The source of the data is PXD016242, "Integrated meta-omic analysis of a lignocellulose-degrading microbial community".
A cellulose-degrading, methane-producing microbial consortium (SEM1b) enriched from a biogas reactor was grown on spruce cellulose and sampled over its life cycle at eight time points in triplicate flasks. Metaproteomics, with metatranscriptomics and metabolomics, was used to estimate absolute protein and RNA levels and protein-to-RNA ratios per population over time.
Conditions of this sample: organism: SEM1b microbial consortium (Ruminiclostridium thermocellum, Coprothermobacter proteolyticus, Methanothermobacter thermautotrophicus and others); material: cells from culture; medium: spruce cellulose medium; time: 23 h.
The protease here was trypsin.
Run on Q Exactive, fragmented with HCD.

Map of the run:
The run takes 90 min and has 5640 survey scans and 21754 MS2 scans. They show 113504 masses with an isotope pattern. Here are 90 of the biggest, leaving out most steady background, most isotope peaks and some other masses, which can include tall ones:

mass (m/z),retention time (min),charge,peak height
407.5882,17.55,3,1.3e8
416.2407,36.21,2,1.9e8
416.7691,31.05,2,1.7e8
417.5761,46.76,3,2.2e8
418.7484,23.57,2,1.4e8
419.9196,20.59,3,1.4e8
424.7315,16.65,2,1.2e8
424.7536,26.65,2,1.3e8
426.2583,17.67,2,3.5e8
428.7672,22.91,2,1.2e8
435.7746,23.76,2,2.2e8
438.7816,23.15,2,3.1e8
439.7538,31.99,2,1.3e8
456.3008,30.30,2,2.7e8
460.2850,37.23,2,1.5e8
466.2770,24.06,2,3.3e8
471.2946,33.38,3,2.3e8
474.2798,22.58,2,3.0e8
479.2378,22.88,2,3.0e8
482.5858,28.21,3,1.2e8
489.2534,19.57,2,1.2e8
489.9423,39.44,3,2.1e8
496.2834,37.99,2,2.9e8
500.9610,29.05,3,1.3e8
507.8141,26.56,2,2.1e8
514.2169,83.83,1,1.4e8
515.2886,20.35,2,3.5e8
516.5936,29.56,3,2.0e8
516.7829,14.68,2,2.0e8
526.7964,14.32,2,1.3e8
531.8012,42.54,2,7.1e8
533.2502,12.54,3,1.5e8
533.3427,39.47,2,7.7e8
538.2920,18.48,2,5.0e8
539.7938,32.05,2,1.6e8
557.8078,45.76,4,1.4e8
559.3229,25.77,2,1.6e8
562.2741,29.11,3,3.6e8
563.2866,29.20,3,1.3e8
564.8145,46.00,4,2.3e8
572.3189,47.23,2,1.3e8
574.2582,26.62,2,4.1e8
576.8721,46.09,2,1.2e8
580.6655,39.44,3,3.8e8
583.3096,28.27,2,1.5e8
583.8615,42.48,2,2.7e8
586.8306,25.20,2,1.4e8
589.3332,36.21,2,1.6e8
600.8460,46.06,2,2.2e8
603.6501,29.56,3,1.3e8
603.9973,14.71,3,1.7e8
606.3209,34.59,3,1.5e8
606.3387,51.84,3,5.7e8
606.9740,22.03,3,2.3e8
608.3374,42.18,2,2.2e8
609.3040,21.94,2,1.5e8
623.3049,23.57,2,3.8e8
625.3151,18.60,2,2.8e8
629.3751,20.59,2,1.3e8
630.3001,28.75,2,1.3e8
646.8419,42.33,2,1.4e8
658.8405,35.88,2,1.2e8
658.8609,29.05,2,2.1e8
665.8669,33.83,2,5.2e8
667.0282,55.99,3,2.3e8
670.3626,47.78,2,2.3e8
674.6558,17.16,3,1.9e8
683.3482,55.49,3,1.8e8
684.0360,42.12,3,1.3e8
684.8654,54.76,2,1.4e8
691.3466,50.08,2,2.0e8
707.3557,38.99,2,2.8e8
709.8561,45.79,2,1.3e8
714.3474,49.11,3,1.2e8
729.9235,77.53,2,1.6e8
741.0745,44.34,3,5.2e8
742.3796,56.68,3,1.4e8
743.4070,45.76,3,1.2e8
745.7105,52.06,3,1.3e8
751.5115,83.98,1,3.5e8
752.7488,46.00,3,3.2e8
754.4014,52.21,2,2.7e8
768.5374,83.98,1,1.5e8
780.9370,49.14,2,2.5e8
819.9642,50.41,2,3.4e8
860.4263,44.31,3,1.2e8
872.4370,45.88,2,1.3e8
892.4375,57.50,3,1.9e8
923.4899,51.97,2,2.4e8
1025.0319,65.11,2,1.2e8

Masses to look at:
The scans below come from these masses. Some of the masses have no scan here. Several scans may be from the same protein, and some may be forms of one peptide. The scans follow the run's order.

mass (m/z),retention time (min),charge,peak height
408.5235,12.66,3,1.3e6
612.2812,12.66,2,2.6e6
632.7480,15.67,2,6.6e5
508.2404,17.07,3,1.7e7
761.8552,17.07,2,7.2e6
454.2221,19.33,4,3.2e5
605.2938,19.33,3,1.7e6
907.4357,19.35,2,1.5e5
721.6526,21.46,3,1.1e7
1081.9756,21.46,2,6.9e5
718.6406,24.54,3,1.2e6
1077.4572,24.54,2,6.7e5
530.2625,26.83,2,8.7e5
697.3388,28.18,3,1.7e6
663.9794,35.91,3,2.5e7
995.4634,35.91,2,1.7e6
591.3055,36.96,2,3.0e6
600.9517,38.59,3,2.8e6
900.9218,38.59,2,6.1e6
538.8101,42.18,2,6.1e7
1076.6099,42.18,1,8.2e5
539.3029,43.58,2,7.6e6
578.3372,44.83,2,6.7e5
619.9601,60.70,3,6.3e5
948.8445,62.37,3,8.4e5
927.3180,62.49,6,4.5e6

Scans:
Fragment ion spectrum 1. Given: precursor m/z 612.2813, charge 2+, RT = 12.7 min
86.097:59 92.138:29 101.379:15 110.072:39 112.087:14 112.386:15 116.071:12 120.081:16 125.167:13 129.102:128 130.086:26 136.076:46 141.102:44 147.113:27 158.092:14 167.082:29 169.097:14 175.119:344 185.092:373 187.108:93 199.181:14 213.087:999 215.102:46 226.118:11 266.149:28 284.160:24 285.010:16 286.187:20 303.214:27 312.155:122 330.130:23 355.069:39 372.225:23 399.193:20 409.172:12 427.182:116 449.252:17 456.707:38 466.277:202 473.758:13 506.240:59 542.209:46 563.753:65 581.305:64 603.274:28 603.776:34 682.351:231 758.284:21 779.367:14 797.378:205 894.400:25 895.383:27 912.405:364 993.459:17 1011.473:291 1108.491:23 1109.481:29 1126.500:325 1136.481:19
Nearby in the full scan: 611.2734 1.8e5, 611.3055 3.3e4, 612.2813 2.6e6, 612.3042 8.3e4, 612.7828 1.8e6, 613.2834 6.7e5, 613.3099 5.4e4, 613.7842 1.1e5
Peptide call: PDVDDTDYKR
ID confidence: secure
Annotation: Imm-R-NH3 at 112.087, Imm-Y at 136.076, y1-NH3 at 158.092, y1 at 175.119, a2 at 185.092, internal DV-CO at 187.108, b2 at 213.087, internal DV at 215.102, a3 at 284.160, y2-NH3 at 286.187, y2 at 303.214, b3 at 312.155, internal DVD at 330.130, y6++ at 399.193, b4-H2O at 409.172, b4 at 427.182, y3-NH3 at 449.252, y7++ at 456.707, y3 at 466.277, y8++ at 506.240, b5 at 542.209, y9++ at 563.753, y4 at 581.305, parent-H2O++ at 603.274, parent-H2O++ 13C at 603.776, y5 at 682.351, b7 at 758.284, y6-H2O at 779.367, y6 at 797.378, y7-H2O at 894.400, y7-NH3 at 895.383, y7 at 912.405, y8-H2O at 993.459, y8 at 1011.473, y9-H2O at 1108.491, y9-NH3 at 1109.481, y9 at 1126.500

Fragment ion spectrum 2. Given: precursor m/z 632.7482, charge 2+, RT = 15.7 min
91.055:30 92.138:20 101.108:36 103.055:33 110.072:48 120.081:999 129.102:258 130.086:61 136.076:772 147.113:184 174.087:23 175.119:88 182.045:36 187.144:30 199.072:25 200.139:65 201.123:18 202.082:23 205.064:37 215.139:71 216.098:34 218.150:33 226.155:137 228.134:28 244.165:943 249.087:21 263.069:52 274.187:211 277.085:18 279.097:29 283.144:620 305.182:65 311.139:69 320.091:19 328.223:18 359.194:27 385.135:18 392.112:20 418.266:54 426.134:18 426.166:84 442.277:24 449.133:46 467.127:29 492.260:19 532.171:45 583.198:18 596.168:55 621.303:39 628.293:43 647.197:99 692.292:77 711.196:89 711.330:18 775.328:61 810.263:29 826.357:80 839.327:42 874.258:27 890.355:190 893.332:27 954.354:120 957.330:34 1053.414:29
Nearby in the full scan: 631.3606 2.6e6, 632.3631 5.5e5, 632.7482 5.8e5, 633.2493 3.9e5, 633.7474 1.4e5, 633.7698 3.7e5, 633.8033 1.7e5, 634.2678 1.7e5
Peptide call: FYDM[Oxidation]GM[Oxidation]EDPK
ID confidence: secure
Annotation: Imm-K at 101.108, Imm-F at 120.081, y1-H2O at 129.102, y1-NH3 at 130.086, Imm-Y at 136.076, y1 at 147.113, internal M[Oxidation]G at 205.064, y2-H2O at 226.155, y2 at 244.165, internal DM[Oxidation] at 263.069, internal M[Oxidation]E at 277.085, internal YD at 279.097, a2 at 283.144, b2 at 311.139, internal DM[Oxidation]G at 320.091, y3 at 359.194, internal M[Oxidation]ED at 392.112, internal YDM[Oxidation] at 426.134, b3 at 426.166, internal GM[Oxidation]ED at 449.133, internal DM[Oxidation]GM[Oxidation] at 467.127, y6-CH4SO at 628.293, y6 at 692.292, y7-CH4SO at 775.328, y7 at 839.327, y8-CH4SO at 890.355, y8 at 954.354, b8-CH4SO at 957.330, y9-CH4SO at 1053.414

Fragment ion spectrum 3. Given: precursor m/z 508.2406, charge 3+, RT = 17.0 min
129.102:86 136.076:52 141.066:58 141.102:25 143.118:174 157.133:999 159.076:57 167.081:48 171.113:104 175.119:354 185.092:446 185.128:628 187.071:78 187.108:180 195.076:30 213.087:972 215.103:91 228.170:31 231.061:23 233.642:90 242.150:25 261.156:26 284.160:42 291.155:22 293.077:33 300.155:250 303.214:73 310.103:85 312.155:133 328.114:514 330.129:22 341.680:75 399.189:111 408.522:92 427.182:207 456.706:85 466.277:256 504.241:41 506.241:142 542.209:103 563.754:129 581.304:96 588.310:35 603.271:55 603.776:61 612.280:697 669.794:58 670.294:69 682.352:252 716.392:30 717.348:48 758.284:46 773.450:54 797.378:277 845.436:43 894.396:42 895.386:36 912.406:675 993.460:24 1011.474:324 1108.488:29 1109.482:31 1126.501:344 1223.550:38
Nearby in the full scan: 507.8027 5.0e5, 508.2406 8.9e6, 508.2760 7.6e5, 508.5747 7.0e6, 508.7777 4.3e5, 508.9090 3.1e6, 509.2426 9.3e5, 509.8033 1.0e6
Against scan 1, the neutral mass is about 299.15 Da heavier. Shared peaks include that scan's y6, y6++, y7, y7++, y8, y8++, y9 and y9++.
Peptide call: LADPDVDDTDYKR
ID confidence: secure
Annotation: Imm-Y at 136.076, a2 at 157.133, internal AD-CO at 159.076, y1 at 175.119, internal DP-CO at 185.092, b2 at 185.128, internal AD at 187.071, internal DV-CO at 187.108, internal DP at 213.087, internal DV at 215.103, internal DD at 231.061, y3++ at 233.642, y4++ at 291.155, b3 at 300.155, y2 at 303.214, internal PDV at 312.155, internal DPD at 328.114, internal DVD at 330.129, y5++ at 341.680, y6++ at 399.189, y10+++ at 408.522, internal DPDV at 427.182, y7++ at 456.706, y3 at 466.277, y8++ at 506.241, internal PDVDD at 542.209, y9++ at 563.754, y4 at 581.304, y10-H2O++ at 603.271, y10-H2O++ 13C at 603.776, y10++ at 612.280, y11++ at 669.794, y11++ 13C at 670.294, y5 at 682.352, y6 at 797.378, y7-H2O at 894.396, y7-NH3 at 895.386, y7 at 912.406, y8-H2O at 993.460, y8 at 1011.474, y9-H2O at 1108.488, y9-NH3 at 1109.482, y9 at 1126.501, y10 at 1223.550

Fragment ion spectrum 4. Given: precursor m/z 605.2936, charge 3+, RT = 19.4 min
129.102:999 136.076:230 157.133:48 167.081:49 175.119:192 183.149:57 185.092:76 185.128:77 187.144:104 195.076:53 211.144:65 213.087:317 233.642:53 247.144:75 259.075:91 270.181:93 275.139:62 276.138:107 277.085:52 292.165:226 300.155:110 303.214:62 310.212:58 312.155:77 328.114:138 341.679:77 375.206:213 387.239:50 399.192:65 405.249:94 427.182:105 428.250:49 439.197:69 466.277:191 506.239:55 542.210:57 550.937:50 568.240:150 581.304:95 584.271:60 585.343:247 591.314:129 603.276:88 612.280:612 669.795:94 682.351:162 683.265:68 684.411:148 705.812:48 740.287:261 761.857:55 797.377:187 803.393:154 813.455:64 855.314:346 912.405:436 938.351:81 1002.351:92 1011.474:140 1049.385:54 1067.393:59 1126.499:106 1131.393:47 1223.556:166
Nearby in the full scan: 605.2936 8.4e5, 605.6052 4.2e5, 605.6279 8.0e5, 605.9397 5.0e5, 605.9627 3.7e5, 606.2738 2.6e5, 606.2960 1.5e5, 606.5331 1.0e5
Against scan 3, this peptide measures about 291.16 Da heavier. The peaks in common include that scan's y6++, y7, y8, y8++, y9, y10, y10++ and y11++. Shifted by that mass: that scan's b3 to 591.314 (b5 here).
Peptide call: YKLADPDVDDTDYKR
ID confidence: secure
Annotation: Imm-Y at 136.076, internal LA-CO at 157.133, y1 at 175.119, internal DP-CO at 185.092, internal LA at 185.128, internal DP at 213.087, y3++ at 233.642, b2-NH3 at 275.139, b2 at 292.165, internal LAD at 300.155, y2 at 303.214, internal PDV at 312.155, internal DPD at 328.114, y5++ at 341.679, b3-H2O at 387.239, y6++ at 399.192, b3 at 405.249, internal DPDV at 427.182, internal KLAD at 428.250, y3 at 466.277, y8++ at 506.239, internal PDVDD at 542.210, y14+++ at 550.937, y4 at 581.304, b5 at 591.314, y10-H2O++ at 603.276, y10++ at 612.280, y11++ at 669.795, y5 at 682.351, y13++ at 761.857, y6 at 797.377, b7 at 803.393, y7 at 912.405, y8 at 1011.474, y9 at 1126.499, y10 at 1223.556

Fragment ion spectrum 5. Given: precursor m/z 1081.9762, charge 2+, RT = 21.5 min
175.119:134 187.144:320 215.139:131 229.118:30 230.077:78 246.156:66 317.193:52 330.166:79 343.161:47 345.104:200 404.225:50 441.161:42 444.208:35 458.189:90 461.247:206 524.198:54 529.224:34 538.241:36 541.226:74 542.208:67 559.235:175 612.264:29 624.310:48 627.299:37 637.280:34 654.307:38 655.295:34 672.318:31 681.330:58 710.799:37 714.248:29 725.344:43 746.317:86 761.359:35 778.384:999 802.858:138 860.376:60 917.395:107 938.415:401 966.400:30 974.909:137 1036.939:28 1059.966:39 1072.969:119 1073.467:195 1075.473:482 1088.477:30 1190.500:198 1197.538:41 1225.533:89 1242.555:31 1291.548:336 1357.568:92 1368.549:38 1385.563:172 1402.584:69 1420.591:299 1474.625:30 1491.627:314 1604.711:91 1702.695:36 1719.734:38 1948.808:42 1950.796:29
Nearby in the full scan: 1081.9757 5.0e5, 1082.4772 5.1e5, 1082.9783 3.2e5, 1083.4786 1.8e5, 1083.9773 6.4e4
Peptide call: TIDNDLAETDHC[Carbamidomethyl]PGYGSAAR
ID confidence: secure
Annotation: y1 at 175.119, a2 at 187.144, b2 at 215.139, internal ID at 229.118, internal DN at 230.077, y2 at 246.156, y3 at 317.193, b3 at 330.166, internal IDN at 343.161, internal DND at 345.104, y4 at 404.225, b4 at 444.208, internal IDND at 458.189, y5 at 461.247, y10++ at 538.241, b5-H2O at 541.226, b5-NH3 at 542.208, b5 at 559.235, y6 at 624.310, b6-H2O at 654.307, b6-NH3 at 655.295, b6 at 672.318, y7 at 681.330, y13++ at 710.799, b7-H2O at 725.344, y14++ at 746.317, y8-NH3 at 761.359, y8 at 778.384, y15++ at 802.858, y16++ at 860.376, y17++ at 917.395, y9 at 938.415, y18-NH3++ at 966.400, y18++ at 974.909, parent-H2O++ at 1072.969, parent-NH3++ at 1073.467, y10 at 1075.473, b10 at 1088.477, y11 at 1190.500, a11 at 1197.538, b11 at 1225.533, y12 at 1291.548, a12 at 1357.568, b12-NH3 at 1368.549, b12 at 1385.563, y13-H2O at 1402.584, y13 at 1420.591, y14 at 1491.627, y15 at 1604.711, b15 at 1702.695, y16 at 1719.734, y18 at 1948.808

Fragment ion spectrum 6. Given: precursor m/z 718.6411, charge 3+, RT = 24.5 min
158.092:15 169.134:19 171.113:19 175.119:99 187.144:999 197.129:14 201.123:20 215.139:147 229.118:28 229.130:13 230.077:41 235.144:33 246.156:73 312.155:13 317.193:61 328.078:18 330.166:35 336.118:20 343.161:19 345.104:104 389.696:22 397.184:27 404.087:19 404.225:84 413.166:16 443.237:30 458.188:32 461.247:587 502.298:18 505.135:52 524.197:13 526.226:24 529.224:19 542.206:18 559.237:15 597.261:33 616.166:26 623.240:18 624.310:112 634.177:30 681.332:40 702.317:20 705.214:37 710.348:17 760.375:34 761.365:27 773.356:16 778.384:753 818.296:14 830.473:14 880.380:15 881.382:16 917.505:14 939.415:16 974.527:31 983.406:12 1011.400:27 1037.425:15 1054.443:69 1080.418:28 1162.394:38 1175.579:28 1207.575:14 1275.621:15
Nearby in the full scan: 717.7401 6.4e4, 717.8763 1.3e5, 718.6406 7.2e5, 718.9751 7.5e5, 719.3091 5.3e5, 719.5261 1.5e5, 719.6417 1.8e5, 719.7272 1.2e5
Against scan 5, this peptide measures about 9.04 Da lighter. Recurring here: that scan's y1, y2, y3, y4, y5, y6, y7 and y8.
Peptide call: TIDNDLAETDHC[Trioxidation]PGYGSAAR
ID confidence: uncertain
Annotation: y1-NH3 at 158.092, y1 at 175.119, a2 at 187.144, b2-H2O at 197.129, internal ID-CO at 201.123, b2 at 215.139, internal ID at 229.118, y2-NH3 at 229.130, internal DN at 230.077, y2 at 246.156, b3-H2O at 312.155, y3 at 317.193, b3 at 330.166, internal IDN at 343.161, internal DND at 345.104, y8++ at 389.696, internal DHC[Trioxidation] at 404.087, y4 at 404.225, y5-H2O at 443.237, internal IDND at 458.188, y5 at 461.247, internal TDHC[Trioxidation] at 505.135, b5-NH3 at 542.206, b5 at 559.237, y6 at 624.310, y7 at 681.332, y8-H2O at 760.375, y8-NH3 at 761.365, y8 at 778.384

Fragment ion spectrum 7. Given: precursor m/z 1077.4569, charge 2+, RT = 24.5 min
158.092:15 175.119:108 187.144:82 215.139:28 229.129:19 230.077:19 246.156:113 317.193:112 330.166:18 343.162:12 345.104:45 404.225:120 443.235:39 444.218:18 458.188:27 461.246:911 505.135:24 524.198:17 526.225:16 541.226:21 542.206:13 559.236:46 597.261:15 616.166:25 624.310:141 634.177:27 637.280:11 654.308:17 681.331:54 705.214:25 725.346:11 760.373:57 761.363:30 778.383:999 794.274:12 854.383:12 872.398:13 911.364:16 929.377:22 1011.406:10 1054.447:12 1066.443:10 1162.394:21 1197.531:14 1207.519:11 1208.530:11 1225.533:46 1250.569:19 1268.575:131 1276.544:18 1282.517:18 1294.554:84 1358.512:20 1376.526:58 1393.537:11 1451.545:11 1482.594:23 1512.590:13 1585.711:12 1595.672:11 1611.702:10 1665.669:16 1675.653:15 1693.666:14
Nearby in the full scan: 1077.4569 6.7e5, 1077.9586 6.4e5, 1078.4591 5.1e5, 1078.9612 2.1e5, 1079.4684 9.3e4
Compared with scan 5, the neutral mass is about 9.04 Da lighter. The peaks in common include that scan's y1, y2, y3, y4, y5, y6, y7 and y8. Shifted by that mass: that scan's b12 to 1376.526, b15 to 1693.666, y9 to 929.377, y10 to 1066.443, y12 to 1282.517.
Peptide call: TIDNDLAETDHC[Trioxidation]PGYGSAAR
ID confidence: probable
Annotation: y1-NH3 at 158.092, y1 at 175.119, a2 at 187.144, b2 at 215.139, y2-NH3 at 229.129, internal DN at 230.077, y2 at 246.156, y3 at 317.193, b3 at 330.166, internal IDN at 343.162, internal DND at 345.104, y4 at 404.225, y5-H2O at 443.235, y5-NH3 at 444.218, internal IDND at 458.188, y5 at 461.246, internal TDHC[Trioxidation] at 505.135, b5-H2O at 541.226, b5-NH3 at 542.206, b5 at 559.236, y6 at 624.310, b6-H2O at 654.308, y7 at 681.331, b7-H2O at 725.346, y8-H2O at 760.373, y8-NH3 at 761.363, y8 at 778.383, b8-H2O at 854.383, b8 at 872.398, y9-H2O at 911.364, y9 at 929.377, y10 at 1066.443, a11 at 1197.531, b11-H2O at 1207.519, b11-H2O 13C at 1208.530, b11 at 1225.533, y12 at 1282.517, b12-H2O at 1358.512, b12 at 1376.526, y13-H2O at 1393.537, y14 at 1482.594, b14-H2O at 1512.590, y15 at 1595.672, a15 at 1665.669, b15-H2O at 1675.653, b15 at 1693.666

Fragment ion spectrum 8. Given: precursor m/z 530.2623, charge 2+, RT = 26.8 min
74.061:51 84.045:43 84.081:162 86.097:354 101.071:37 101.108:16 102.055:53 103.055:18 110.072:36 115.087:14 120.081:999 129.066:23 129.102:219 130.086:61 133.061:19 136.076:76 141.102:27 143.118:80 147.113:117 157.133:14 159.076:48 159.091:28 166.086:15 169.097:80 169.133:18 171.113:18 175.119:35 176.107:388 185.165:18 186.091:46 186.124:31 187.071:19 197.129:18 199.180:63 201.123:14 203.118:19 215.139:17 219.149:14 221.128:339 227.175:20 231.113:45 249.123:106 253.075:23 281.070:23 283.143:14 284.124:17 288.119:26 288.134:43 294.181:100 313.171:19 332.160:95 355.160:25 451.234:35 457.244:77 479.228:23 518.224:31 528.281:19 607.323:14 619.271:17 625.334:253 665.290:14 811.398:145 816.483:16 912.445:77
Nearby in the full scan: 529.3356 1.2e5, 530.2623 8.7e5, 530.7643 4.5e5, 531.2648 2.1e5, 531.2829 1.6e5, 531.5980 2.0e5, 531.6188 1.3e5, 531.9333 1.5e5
Peptide call: FTGEPAYFK
ID confidence: secure
Annotation: Imm-T at 74.061, Imm-E-H2O at 84.045, Imm-K-NH3 at 84.081, Imm-K at 101.108, Imm-E at 102.055, Imm-F at 120.081, y1-H2O at 129.102, y1-NH3 at 130.086, Imm-Y at 136.076, internal PA-CO at 141.102, y1 at 147.113, internal TG at 159.076, internal PA at 169.097, internal GE at 187.071, a2 at 221.128, b2-H2O at 231.113, b2 at 249.123, internal GEP at 284.124, internal TGE at 288.119, b3-H2O at 288.134, y2 at 294.181, y5++ at 313.171, internal PAY at 332.160, internal GEPA at 355.160, y3 at 457.244, internal PAYF at 479.228, y4 at 528.281, y5 at 625.334, y7 at 811.398, y8 at 912.445

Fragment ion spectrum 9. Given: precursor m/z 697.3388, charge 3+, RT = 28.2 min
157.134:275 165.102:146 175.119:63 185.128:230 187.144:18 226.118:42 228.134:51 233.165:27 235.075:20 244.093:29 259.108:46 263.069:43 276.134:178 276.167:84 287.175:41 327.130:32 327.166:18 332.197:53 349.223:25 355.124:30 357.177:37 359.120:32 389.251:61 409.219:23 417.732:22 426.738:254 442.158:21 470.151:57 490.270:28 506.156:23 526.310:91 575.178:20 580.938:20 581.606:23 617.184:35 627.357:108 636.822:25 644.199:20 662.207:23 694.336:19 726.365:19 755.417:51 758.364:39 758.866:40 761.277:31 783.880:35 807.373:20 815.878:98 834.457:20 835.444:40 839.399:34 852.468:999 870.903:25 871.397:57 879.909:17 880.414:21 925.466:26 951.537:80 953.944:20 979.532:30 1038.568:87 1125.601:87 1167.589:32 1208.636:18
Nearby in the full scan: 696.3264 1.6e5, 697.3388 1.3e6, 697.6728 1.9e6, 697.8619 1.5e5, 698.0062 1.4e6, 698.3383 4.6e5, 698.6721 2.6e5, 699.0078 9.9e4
Peptide call: unassigned

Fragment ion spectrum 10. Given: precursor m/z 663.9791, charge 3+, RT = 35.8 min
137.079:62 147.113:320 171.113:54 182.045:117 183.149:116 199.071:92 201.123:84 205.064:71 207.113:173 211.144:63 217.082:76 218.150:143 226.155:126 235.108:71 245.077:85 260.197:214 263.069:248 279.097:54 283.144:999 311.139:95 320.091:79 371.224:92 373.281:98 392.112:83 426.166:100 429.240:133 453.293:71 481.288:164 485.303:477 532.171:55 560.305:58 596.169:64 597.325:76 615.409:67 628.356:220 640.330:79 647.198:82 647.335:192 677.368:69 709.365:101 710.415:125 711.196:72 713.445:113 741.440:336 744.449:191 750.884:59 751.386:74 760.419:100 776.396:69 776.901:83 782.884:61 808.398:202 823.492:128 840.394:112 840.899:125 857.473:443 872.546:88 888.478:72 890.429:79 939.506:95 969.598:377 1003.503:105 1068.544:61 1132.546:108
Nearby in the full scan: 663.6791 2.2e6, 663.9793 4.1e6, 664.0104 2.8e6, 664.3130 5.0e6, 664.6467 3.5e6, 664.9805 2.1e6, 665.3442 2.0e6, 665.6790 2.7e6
Against scan 2, this peptide measures about 725.43 Da heavier. Shared peaks include scan 2's b2, b3 and y1. Shifted by that mass: that scan's y2 to 969.598 (y8 here).
Peptide call: FYDM[Oxidation]GM[Oxidation]EDPKELELLK
ID confidence: secure
Annotation: y1 at 147.113, y2 at 260.197, a2 at 283.144, b2 at 311.139, internal DM[Oxidation]G at 320.091, y3 at 373.281, internal M[Oxidation]ED at 392.112, b3 at 426.166, y8++ at 485.303, internal PKELE at 597.325, y5 at 615.409, y12-CH4SO++ at 677.368, y12++ at 709.365, y6 at 744.449, y13-CH4SO++ at 750.884, y13-CH4SO++ 13C at 751.386, y13++ at 782.884, y14-CH4SO++ at 808.398, y14++ at 840.394, y14++ 13C at 840.899, y7 at 872.546, y8 at 969.598

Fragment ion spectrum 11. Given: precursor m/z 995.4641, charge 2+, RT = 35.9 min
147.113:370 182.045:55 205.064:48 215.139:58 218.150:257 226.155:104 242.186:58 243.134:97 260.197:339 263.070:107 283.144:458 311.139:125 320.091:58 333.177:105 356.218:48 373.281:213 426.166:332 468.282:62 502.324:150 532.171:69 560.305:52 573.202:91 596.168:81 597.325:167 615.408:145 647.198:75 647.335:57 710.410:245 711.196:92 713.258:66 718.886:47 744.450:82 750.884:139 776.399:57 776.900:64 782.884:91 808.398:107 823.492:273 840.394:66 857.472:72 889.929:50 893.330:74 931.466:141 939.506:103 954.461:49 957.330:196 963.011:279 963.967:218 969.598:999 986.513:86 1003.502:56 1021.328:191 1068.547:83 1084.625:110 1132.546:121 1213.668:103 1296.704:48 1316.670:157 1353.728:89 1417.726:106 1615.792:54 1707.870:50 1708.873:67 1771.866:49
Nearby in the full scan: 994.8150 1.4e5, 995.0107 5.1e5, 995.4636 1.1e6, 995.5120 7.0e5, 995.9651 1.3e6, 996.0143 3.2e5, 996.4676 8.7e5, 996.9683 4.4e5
The same neutral mass as scan 10, in a different charge state and at about the same time. The peaks in common include that scan's y1, y2, y3, y5, y6, y8, y13++ and y14++.
Peptide call: FYDM[Oxidation]GM[Oxidation]EDPKELELLK
ID confidence: secure
Annotation: y1 at 147.113, internal M[Oxidation]G at 205.064, internal EL-CO at 215.139, internal PK at 226.155, y2-H2O at 242.186, internal EL at 243.134, y2 at 260.197, internal DM[Oxidation] at 263.070, a2 at 283.144, b2 at 311.139, internal DM[Oxidation]G at 320.091, internal LEL at 356.218, y3 at 373.281, b3 at 426.166, internal PKEL at 468.282, y4 at 502.324, b4 at 573.202, internal PKELE at 597.325, y5 at 615.408, internal PKELEL at 710.410, b6-CH4SO at 713.258, y6 at 744.450, y13-CH4SO++ at 750.884, y13++ at 782.884, y14-CH4SO++ at 808.398, y14++ at 840.394, b8-CH4SO at 957.330, y8 at 969.598, b8 at 1021.328, y9 at 1084.625, y10 at 1213.668, y11-CH4SO at 1296.704, y12-CH4SO at 1353.728, y12 at 1417.726, y14-CH4SO at 1615.792

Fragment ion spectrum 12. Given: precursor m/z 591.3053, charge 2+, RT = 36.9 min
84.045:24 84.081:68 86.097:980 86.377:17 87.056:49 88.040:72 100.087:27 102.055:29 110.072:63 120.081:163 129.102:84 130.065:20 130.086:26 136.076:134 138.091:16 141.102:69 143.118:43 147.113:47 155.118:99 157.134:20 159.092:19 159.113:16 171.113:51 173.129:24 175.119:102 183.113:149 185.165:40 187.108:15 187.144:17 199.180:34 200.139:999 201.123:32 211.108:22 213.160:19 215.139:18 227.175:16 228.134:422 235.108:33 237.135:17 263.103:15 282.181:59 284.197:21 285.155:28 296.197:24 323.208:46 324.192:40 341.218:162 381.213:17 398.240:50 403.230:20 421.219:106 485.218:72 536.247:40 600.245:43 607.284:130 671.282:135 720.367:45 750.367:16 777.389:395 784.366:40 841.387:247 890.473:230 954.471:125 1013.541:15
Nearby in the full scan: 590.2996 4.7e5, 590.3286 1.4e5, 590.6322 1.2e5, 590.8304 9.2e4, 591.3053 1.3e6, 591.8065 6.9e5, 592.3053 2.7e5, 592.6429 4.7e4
Peptide call: no confident match

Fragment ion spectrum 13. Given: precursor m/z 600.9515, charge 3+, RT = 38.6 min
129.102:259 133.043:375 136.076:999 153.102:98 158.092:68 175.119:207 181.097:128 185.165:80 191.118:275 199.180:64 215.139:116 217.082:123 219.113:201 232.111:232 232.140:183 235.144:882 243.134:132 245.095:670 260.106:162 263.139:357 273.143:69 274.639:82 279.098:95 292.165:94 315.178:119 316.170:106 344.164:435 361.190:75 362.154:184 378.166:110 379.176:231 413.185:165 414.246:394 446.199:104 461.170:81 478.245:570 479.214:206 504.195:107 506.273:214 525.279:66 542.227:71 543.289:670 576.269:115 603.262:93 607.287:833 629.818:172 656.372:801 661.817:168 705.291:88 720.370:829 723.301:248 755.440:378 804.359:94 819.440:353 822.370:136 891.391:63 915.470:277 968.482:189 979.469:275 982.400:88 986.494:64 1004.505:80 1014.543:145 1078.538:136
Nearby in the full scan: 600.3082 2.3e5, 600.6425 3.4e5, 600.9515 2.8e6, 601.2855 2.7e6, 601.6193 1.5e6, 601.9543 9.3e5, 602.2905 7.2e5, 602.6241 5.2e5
Peptide call: VYDTPM[Oxidation]VC[Carbamidomethyl]VLEVM[Oxidation]GR
ID confidence: secure
Annotation: Imm-C(cam) at 133.043, Imm-Y at 136.076, y1-NH3 at 158.092, y1 at 175.119, internal LE-CO at 215.139, internal DT at 217.082, internal VC[Carbamidomethyl]-CO at 232.111, y2 at 232.140, a2 at 235.144, internal LE at 243.134, internal PM[Oxidation] at 245.095, internal VC[Carbamidomethyl] at 260.106, b2 at 263.139, internal YD at 279.098, y3-CH4SO at 315.178, internal PM[Oxidation]V at 344.164, b3 at 378.166, y3 at 379.176, y4-CH4SO at 414.246, internal DTPM[Oxidation] at 461.170, y4 at 478.245, b4 at 479.214, internal PM[Oxidation]VC[Carbamidomethyl] at 504.195, y5-CH4SO at 543.289, b5 at 576.269, internal PM[Oxidation]VC[Carbamidomethyl]V at 603.262, y5 at 607.287, y11-CH4SO++ at 629.818, y6-CH4SO at 656.372, y11++ at 661.817, b6-H2O at 705.291, y6 at 720.370, b6 at 723.301, y7-CH4SO at 755.440, b7-H2O at 804.359, y7 at 819.440, b7 at 822.370, y8-CH4SO at 915.470, y8 at 979.469, b8 at 982.400, y9-CH4SO at 1014.543, y9 at 1078.538

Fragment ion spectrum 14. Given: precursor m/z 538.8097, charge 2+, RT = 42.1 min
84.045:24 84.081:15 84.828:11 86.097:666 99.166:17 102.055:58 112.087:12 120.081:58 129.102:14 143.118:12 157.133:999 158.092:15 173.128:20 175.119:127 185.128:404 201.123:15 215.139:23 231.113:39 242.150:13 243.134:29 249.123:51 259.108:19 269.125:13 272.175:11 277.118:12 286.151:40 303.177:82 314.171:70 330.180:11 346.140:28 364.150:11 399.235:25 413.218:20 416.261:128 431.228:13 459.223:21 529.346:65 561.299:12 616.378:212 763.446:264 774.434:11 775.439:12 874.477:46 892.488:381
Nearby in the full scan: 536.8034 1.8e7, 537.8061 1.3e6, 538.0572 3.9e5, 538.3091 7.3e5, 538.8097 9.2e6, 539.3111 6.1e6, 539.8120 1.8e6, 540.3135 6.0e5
Peptide call: AIEFSLLQR
ID confidence: secure
Annotation: Imm-E-H2O at 84.045, Imm-L/I at 86.097, Imm-E at 102.055, Imm-R-NH3 at 112.087, Imm-F at 120.081, a2 at 157.133, y1-NH3 at 158.092, internal SL-CO at 173.128, y1 at 175.119, b2 at 185.128, internal SL at 201.123, internal IE-CO at 215.139, internal LQ at 242.150, internal IE at 243.134, internal EF-CO at 249.123, internal EF-H2O at 259.108, internal EF at 277.118, y2-NH3 at 286.151, y2 at 303.177, b3 at 314.171, internal EFS-H2O at 346.140, internal EFS at 364.150, y3-NH3 at 399.235, y3 at 416.261, y4 at 529.346, y5 at 616.378, y6 at 763.446, b7 at 774.434, b7 13C at 775.439, y7-H2O at 874.477, y7 at 892.488

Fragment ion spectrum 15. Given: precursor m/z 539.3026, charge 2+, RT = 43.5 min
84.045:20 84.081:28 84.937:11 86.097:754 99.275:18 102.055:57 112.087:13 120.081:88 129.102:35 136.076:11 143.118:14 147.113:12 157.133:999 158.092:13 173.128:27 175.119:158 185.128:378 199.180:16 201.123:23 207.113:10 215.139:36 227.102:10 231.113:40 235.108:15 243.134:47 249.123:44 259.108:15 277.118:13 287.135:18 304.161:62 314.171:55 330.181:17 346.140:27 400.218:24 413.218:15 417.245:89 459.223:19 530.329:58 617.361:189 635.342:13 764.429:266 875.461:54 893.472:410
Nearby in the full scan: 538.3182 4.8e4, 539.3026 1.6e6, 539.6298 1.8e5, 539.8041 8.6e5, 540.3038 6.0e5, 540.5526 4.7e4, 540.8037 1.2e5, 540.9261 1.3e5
Relative to scan 14, the neutral mass is about 0.99 Da heavier. Shared peaks include scan 14's b2, b3 and y1. Shifted by that mass: that scan's y2 to 304.161, y3 to 417.245, y4 to 530.329, y5 to 617.361, y6 to 764.429.
Peptide call: AIEFSLLQ[Deamidated]R
ID confidence: secure
Annotation: Imm-E-H2O at 84.045, Imm-L/I at 86.097, Imm-E at 102.055, Imm-R-NH3 at 112.087, Imm-F at 120.081, a2 at 157.133, y1-NH3 at 158.092, internal SL-CO at 173.128, y1 at 175.119, b2 at 185.128, internal SL at 201.123, internal FS-CO at 207.113, internal IE-CO at 215.139, internal FS at 235.108, internal IE at 243.134, internal EF-CO at 249.123, internal EF-H2O at 259.108, internal EF at 277.118, y2-NH3 at 287.135, y2 at 304.161, b3 at 314.171, y3-NH3 at 400.218, y3 at 417.245, y4 at 530.329, y5 at 617.361, y6 at 764.429, y7-H2O at 875.461, y7 at 893.472

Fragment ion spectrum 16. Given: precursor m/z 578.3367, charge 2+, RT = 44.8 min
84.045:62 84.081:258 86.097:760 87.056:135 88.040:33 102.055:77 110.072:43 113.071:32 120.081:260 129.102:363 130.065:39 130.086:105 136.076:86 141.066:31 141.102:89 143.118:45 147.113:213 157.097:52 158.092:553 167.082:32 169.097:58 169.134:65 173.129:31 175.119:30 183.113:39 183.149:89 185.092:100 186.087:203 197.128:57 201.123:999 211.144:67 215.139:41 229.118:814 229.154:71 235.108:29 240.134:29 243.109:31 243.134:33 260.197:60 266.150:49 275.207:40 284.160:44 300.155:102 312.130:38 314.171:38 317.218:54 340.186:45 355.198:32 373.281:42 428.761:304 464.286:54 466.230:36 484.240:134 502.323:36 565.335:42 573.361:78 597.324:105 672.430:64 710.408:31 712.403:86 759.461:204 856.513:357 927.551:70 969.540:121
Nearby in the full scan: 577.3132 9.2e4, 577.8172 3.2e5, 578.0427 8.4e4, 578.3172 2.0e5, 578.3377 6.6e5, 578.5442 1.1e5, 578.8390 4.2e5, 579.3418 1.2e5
Peptide call: DLAPSVAEIIK
ID confidence: secure
Annotation: Imm-E-H2O at 84.045, Imm-K-NH3 at 84.081, Imm-L/I at 86.097, a1 at 88.040, Imm-E at 102.055, y1-H2O at 129.102, y1-NH3 at 130.086, internal AP-CO at 141.102, y1 at 147.113, internal PS-CO at 157.097, internal PS-H2O at 167.082, internal AP at 169.097, internal PS at 185.092, a2 at 201.123, internal EI-CO at 215.139, b2 at 229.118, internal EI at 243.134, y2 at 260.197, internal PSV-H2O at 266.150, internal PSV at 284.160, b3 at 300.155, internal AEI at 314.171, internal APSV at 355.198, y3 at 373.281, y8++ at 428.761, b5-H2O at 466.230, b5 at 484.240, y4 at 502.323, y5 at 573.361, internal PSVAEI at 597.324, y6 at 672.430, y7 at 759.461, y8 at 856.513, y9 at 927.551

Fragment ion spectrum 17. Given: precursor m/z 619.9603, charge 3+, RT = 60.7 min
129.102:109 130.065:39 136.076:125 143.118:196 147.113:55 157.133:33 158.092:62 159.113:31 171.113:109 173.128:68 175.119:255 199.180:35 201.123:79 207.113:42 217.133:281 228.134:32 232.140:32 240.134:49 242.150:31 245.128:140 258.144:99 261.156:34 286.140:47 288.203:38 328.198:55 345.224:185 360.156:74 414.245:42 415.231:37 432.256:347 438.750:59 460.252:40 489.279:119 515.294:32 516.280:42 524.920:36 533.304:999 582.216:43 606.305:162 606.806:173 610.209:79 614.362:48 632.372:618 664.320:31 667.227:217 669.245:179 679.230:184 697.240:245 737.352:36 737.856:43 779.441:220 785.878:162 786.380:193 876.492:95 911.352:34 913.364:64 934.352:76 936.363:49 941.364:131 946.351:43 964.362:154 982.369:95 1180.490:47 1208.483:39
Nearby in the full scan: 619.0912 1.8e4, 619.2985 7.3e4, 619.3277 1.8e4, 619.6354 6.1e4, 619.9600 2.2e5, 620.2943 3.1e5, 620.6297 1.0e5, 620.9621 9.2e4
Peptide call: no peptide assigned

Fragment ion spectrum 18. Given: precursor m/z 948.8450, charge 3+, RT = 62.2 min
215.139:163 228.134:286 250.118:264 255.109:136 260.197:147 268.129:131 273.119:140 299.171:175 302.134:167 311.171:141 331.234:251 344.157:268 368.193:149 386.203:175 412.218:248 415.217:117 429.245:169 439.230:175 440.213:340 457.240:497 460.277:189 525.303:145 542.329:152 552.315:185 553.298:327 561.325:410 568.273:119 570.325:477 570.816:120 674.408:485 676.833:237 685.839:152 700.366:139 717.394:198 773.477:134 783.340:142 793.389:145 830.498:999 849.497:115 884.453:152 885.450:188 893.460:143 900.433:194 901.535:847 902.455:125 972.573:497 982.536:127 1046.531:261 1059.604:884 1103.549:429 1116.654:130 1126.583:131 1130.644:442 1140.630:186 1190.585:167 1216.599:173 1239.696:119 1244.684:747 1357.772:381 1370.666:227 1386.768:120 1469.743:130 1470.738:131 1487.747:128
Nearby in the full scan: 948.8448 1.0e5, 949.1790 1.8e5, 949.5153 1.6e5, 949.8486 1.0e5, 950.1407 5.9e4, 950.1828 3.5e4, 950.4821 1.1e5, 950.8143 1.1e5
Peptide call: LVGN[Deamidated]AIFGQ[Deamidated]SGGPTSVINASAAGVITEALK
ID confidence: favoured
Annotation: internal IT at 215.139, internal IN at 228.134, internal NAS-H2O at 255.109, y2 at 260.197, internal NAS at 273.119, internal INA at 299.171, internal TEA at 302.134, y3 at 331.234, internal NASA at 344.157, internal INAS at 386.203, internal ITEA at 415.217, y4 at 460.277, y5 at 561.325, y6 at 674.408, y7 at 773.477, y8 at 830.498, b9-H2O at 884.453, y9 at 901.535, b9 at 902.455, y10 at 972.573, y11 at 1059.604, y12 at 1130.644, y13 at 1244.684, y14 at 1357.772, b15-H2O at 1370.666, b16 at 1487.747

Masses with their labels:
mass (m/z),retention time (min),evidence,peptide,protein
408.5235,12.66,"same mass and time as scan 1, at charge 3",PDVDDTDYKR,pfp
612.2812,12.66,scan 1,PDVDDTDYKR,pfp
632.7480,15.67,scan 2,FYDM[Oxidation]GM[Oxidation]EDPK,pfp
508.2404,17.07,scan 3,LADPDVDDTDYKR,pfp
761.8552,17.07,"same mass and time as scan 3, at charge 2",LADPDVDDTDYKR,pfp
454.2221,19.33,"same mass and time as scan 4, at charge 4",YKLADPDVDDTDYKR,pfp
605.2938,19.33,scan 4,YKLADPDVDDTDYKR,pfp
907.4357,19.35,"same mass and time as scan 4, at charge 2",YKLADPDVDDTDYKR,pfp
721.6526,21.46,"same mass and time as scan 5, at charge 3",TIDNDLAETDHC[Carbamidomethyl]PGYGSAAR,pfp
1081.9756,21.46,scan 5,TIDNDLAETDHC[Carbamidomethyl]PGYGSAAR,pfp
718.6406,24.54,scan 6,TIDNDLAETDHC[Trioxidation]PGYGSAAR (uncertain),"pfp, if the peptide is right"
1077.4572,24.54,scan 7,TIDNDLAETDHC[Trioxidation]PGYGSAAR,pfp
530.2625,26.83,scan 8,FTGEPAYFK,MTH_792
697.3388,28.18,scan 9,unassigned,-
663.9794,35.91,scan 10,FYDM[Oxidation]GM[Oxidation]EDPKELELLK,pfp
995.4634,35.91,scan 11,FYDM[Oxidation]GM[Oxidation]EDPKELELLK,pfp
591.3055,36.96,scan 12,unassigned,-
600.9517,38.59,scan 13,VYDTPM[Oxidation]VC[Carbamidomethyl]VLEVM[Oxidation]GR,pfp
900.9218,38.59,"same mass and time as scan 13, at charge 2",VYDTPM[Oxidation]VC[Carbamidomethyl]VLEVM[Oxidation]GR,pfp
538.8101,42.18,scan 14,AIEFSLLQR,pfp
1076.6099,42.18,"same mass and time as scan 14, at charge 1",AIEFSLLQR,pfp
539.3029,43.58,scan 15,AIEFSLLQ[Deamidated]R,pfp
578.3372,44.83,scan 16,DLAPSVAEIIK,MTH_792
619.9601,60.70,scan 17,unassigned,-
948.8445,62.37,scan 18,LVGN[Deamidated]AIFGQ[Deamidated]SGGPTSVINASAAGVITEALK (uncertain),"pfp, if the peptide is right"
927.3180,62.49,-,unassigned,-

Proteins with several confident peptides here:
- Scans 1, 2, 3, 4, 5, 7, 10, 11, 13, 14 and 15: 8 peptides of Pyrophosphate--fructose 6-phosphate 1-phosphotransferase (pfp, L7VQ55, Thermoclostridium stercorarium). These scans cover residues 55-70, 82-96, 143-162, 177-191 and 296-304 of its 416 residues. Scans 6 and 18 may belong here too.
- Scans 8 and 16: 2 peptides of Hydroxymethylglutaryl-CoA synthase (MTH_792, O26883, Methanothermobacter thermautotrophicus). These scans cover residues 200-208 and 316-326 of its 346 residues.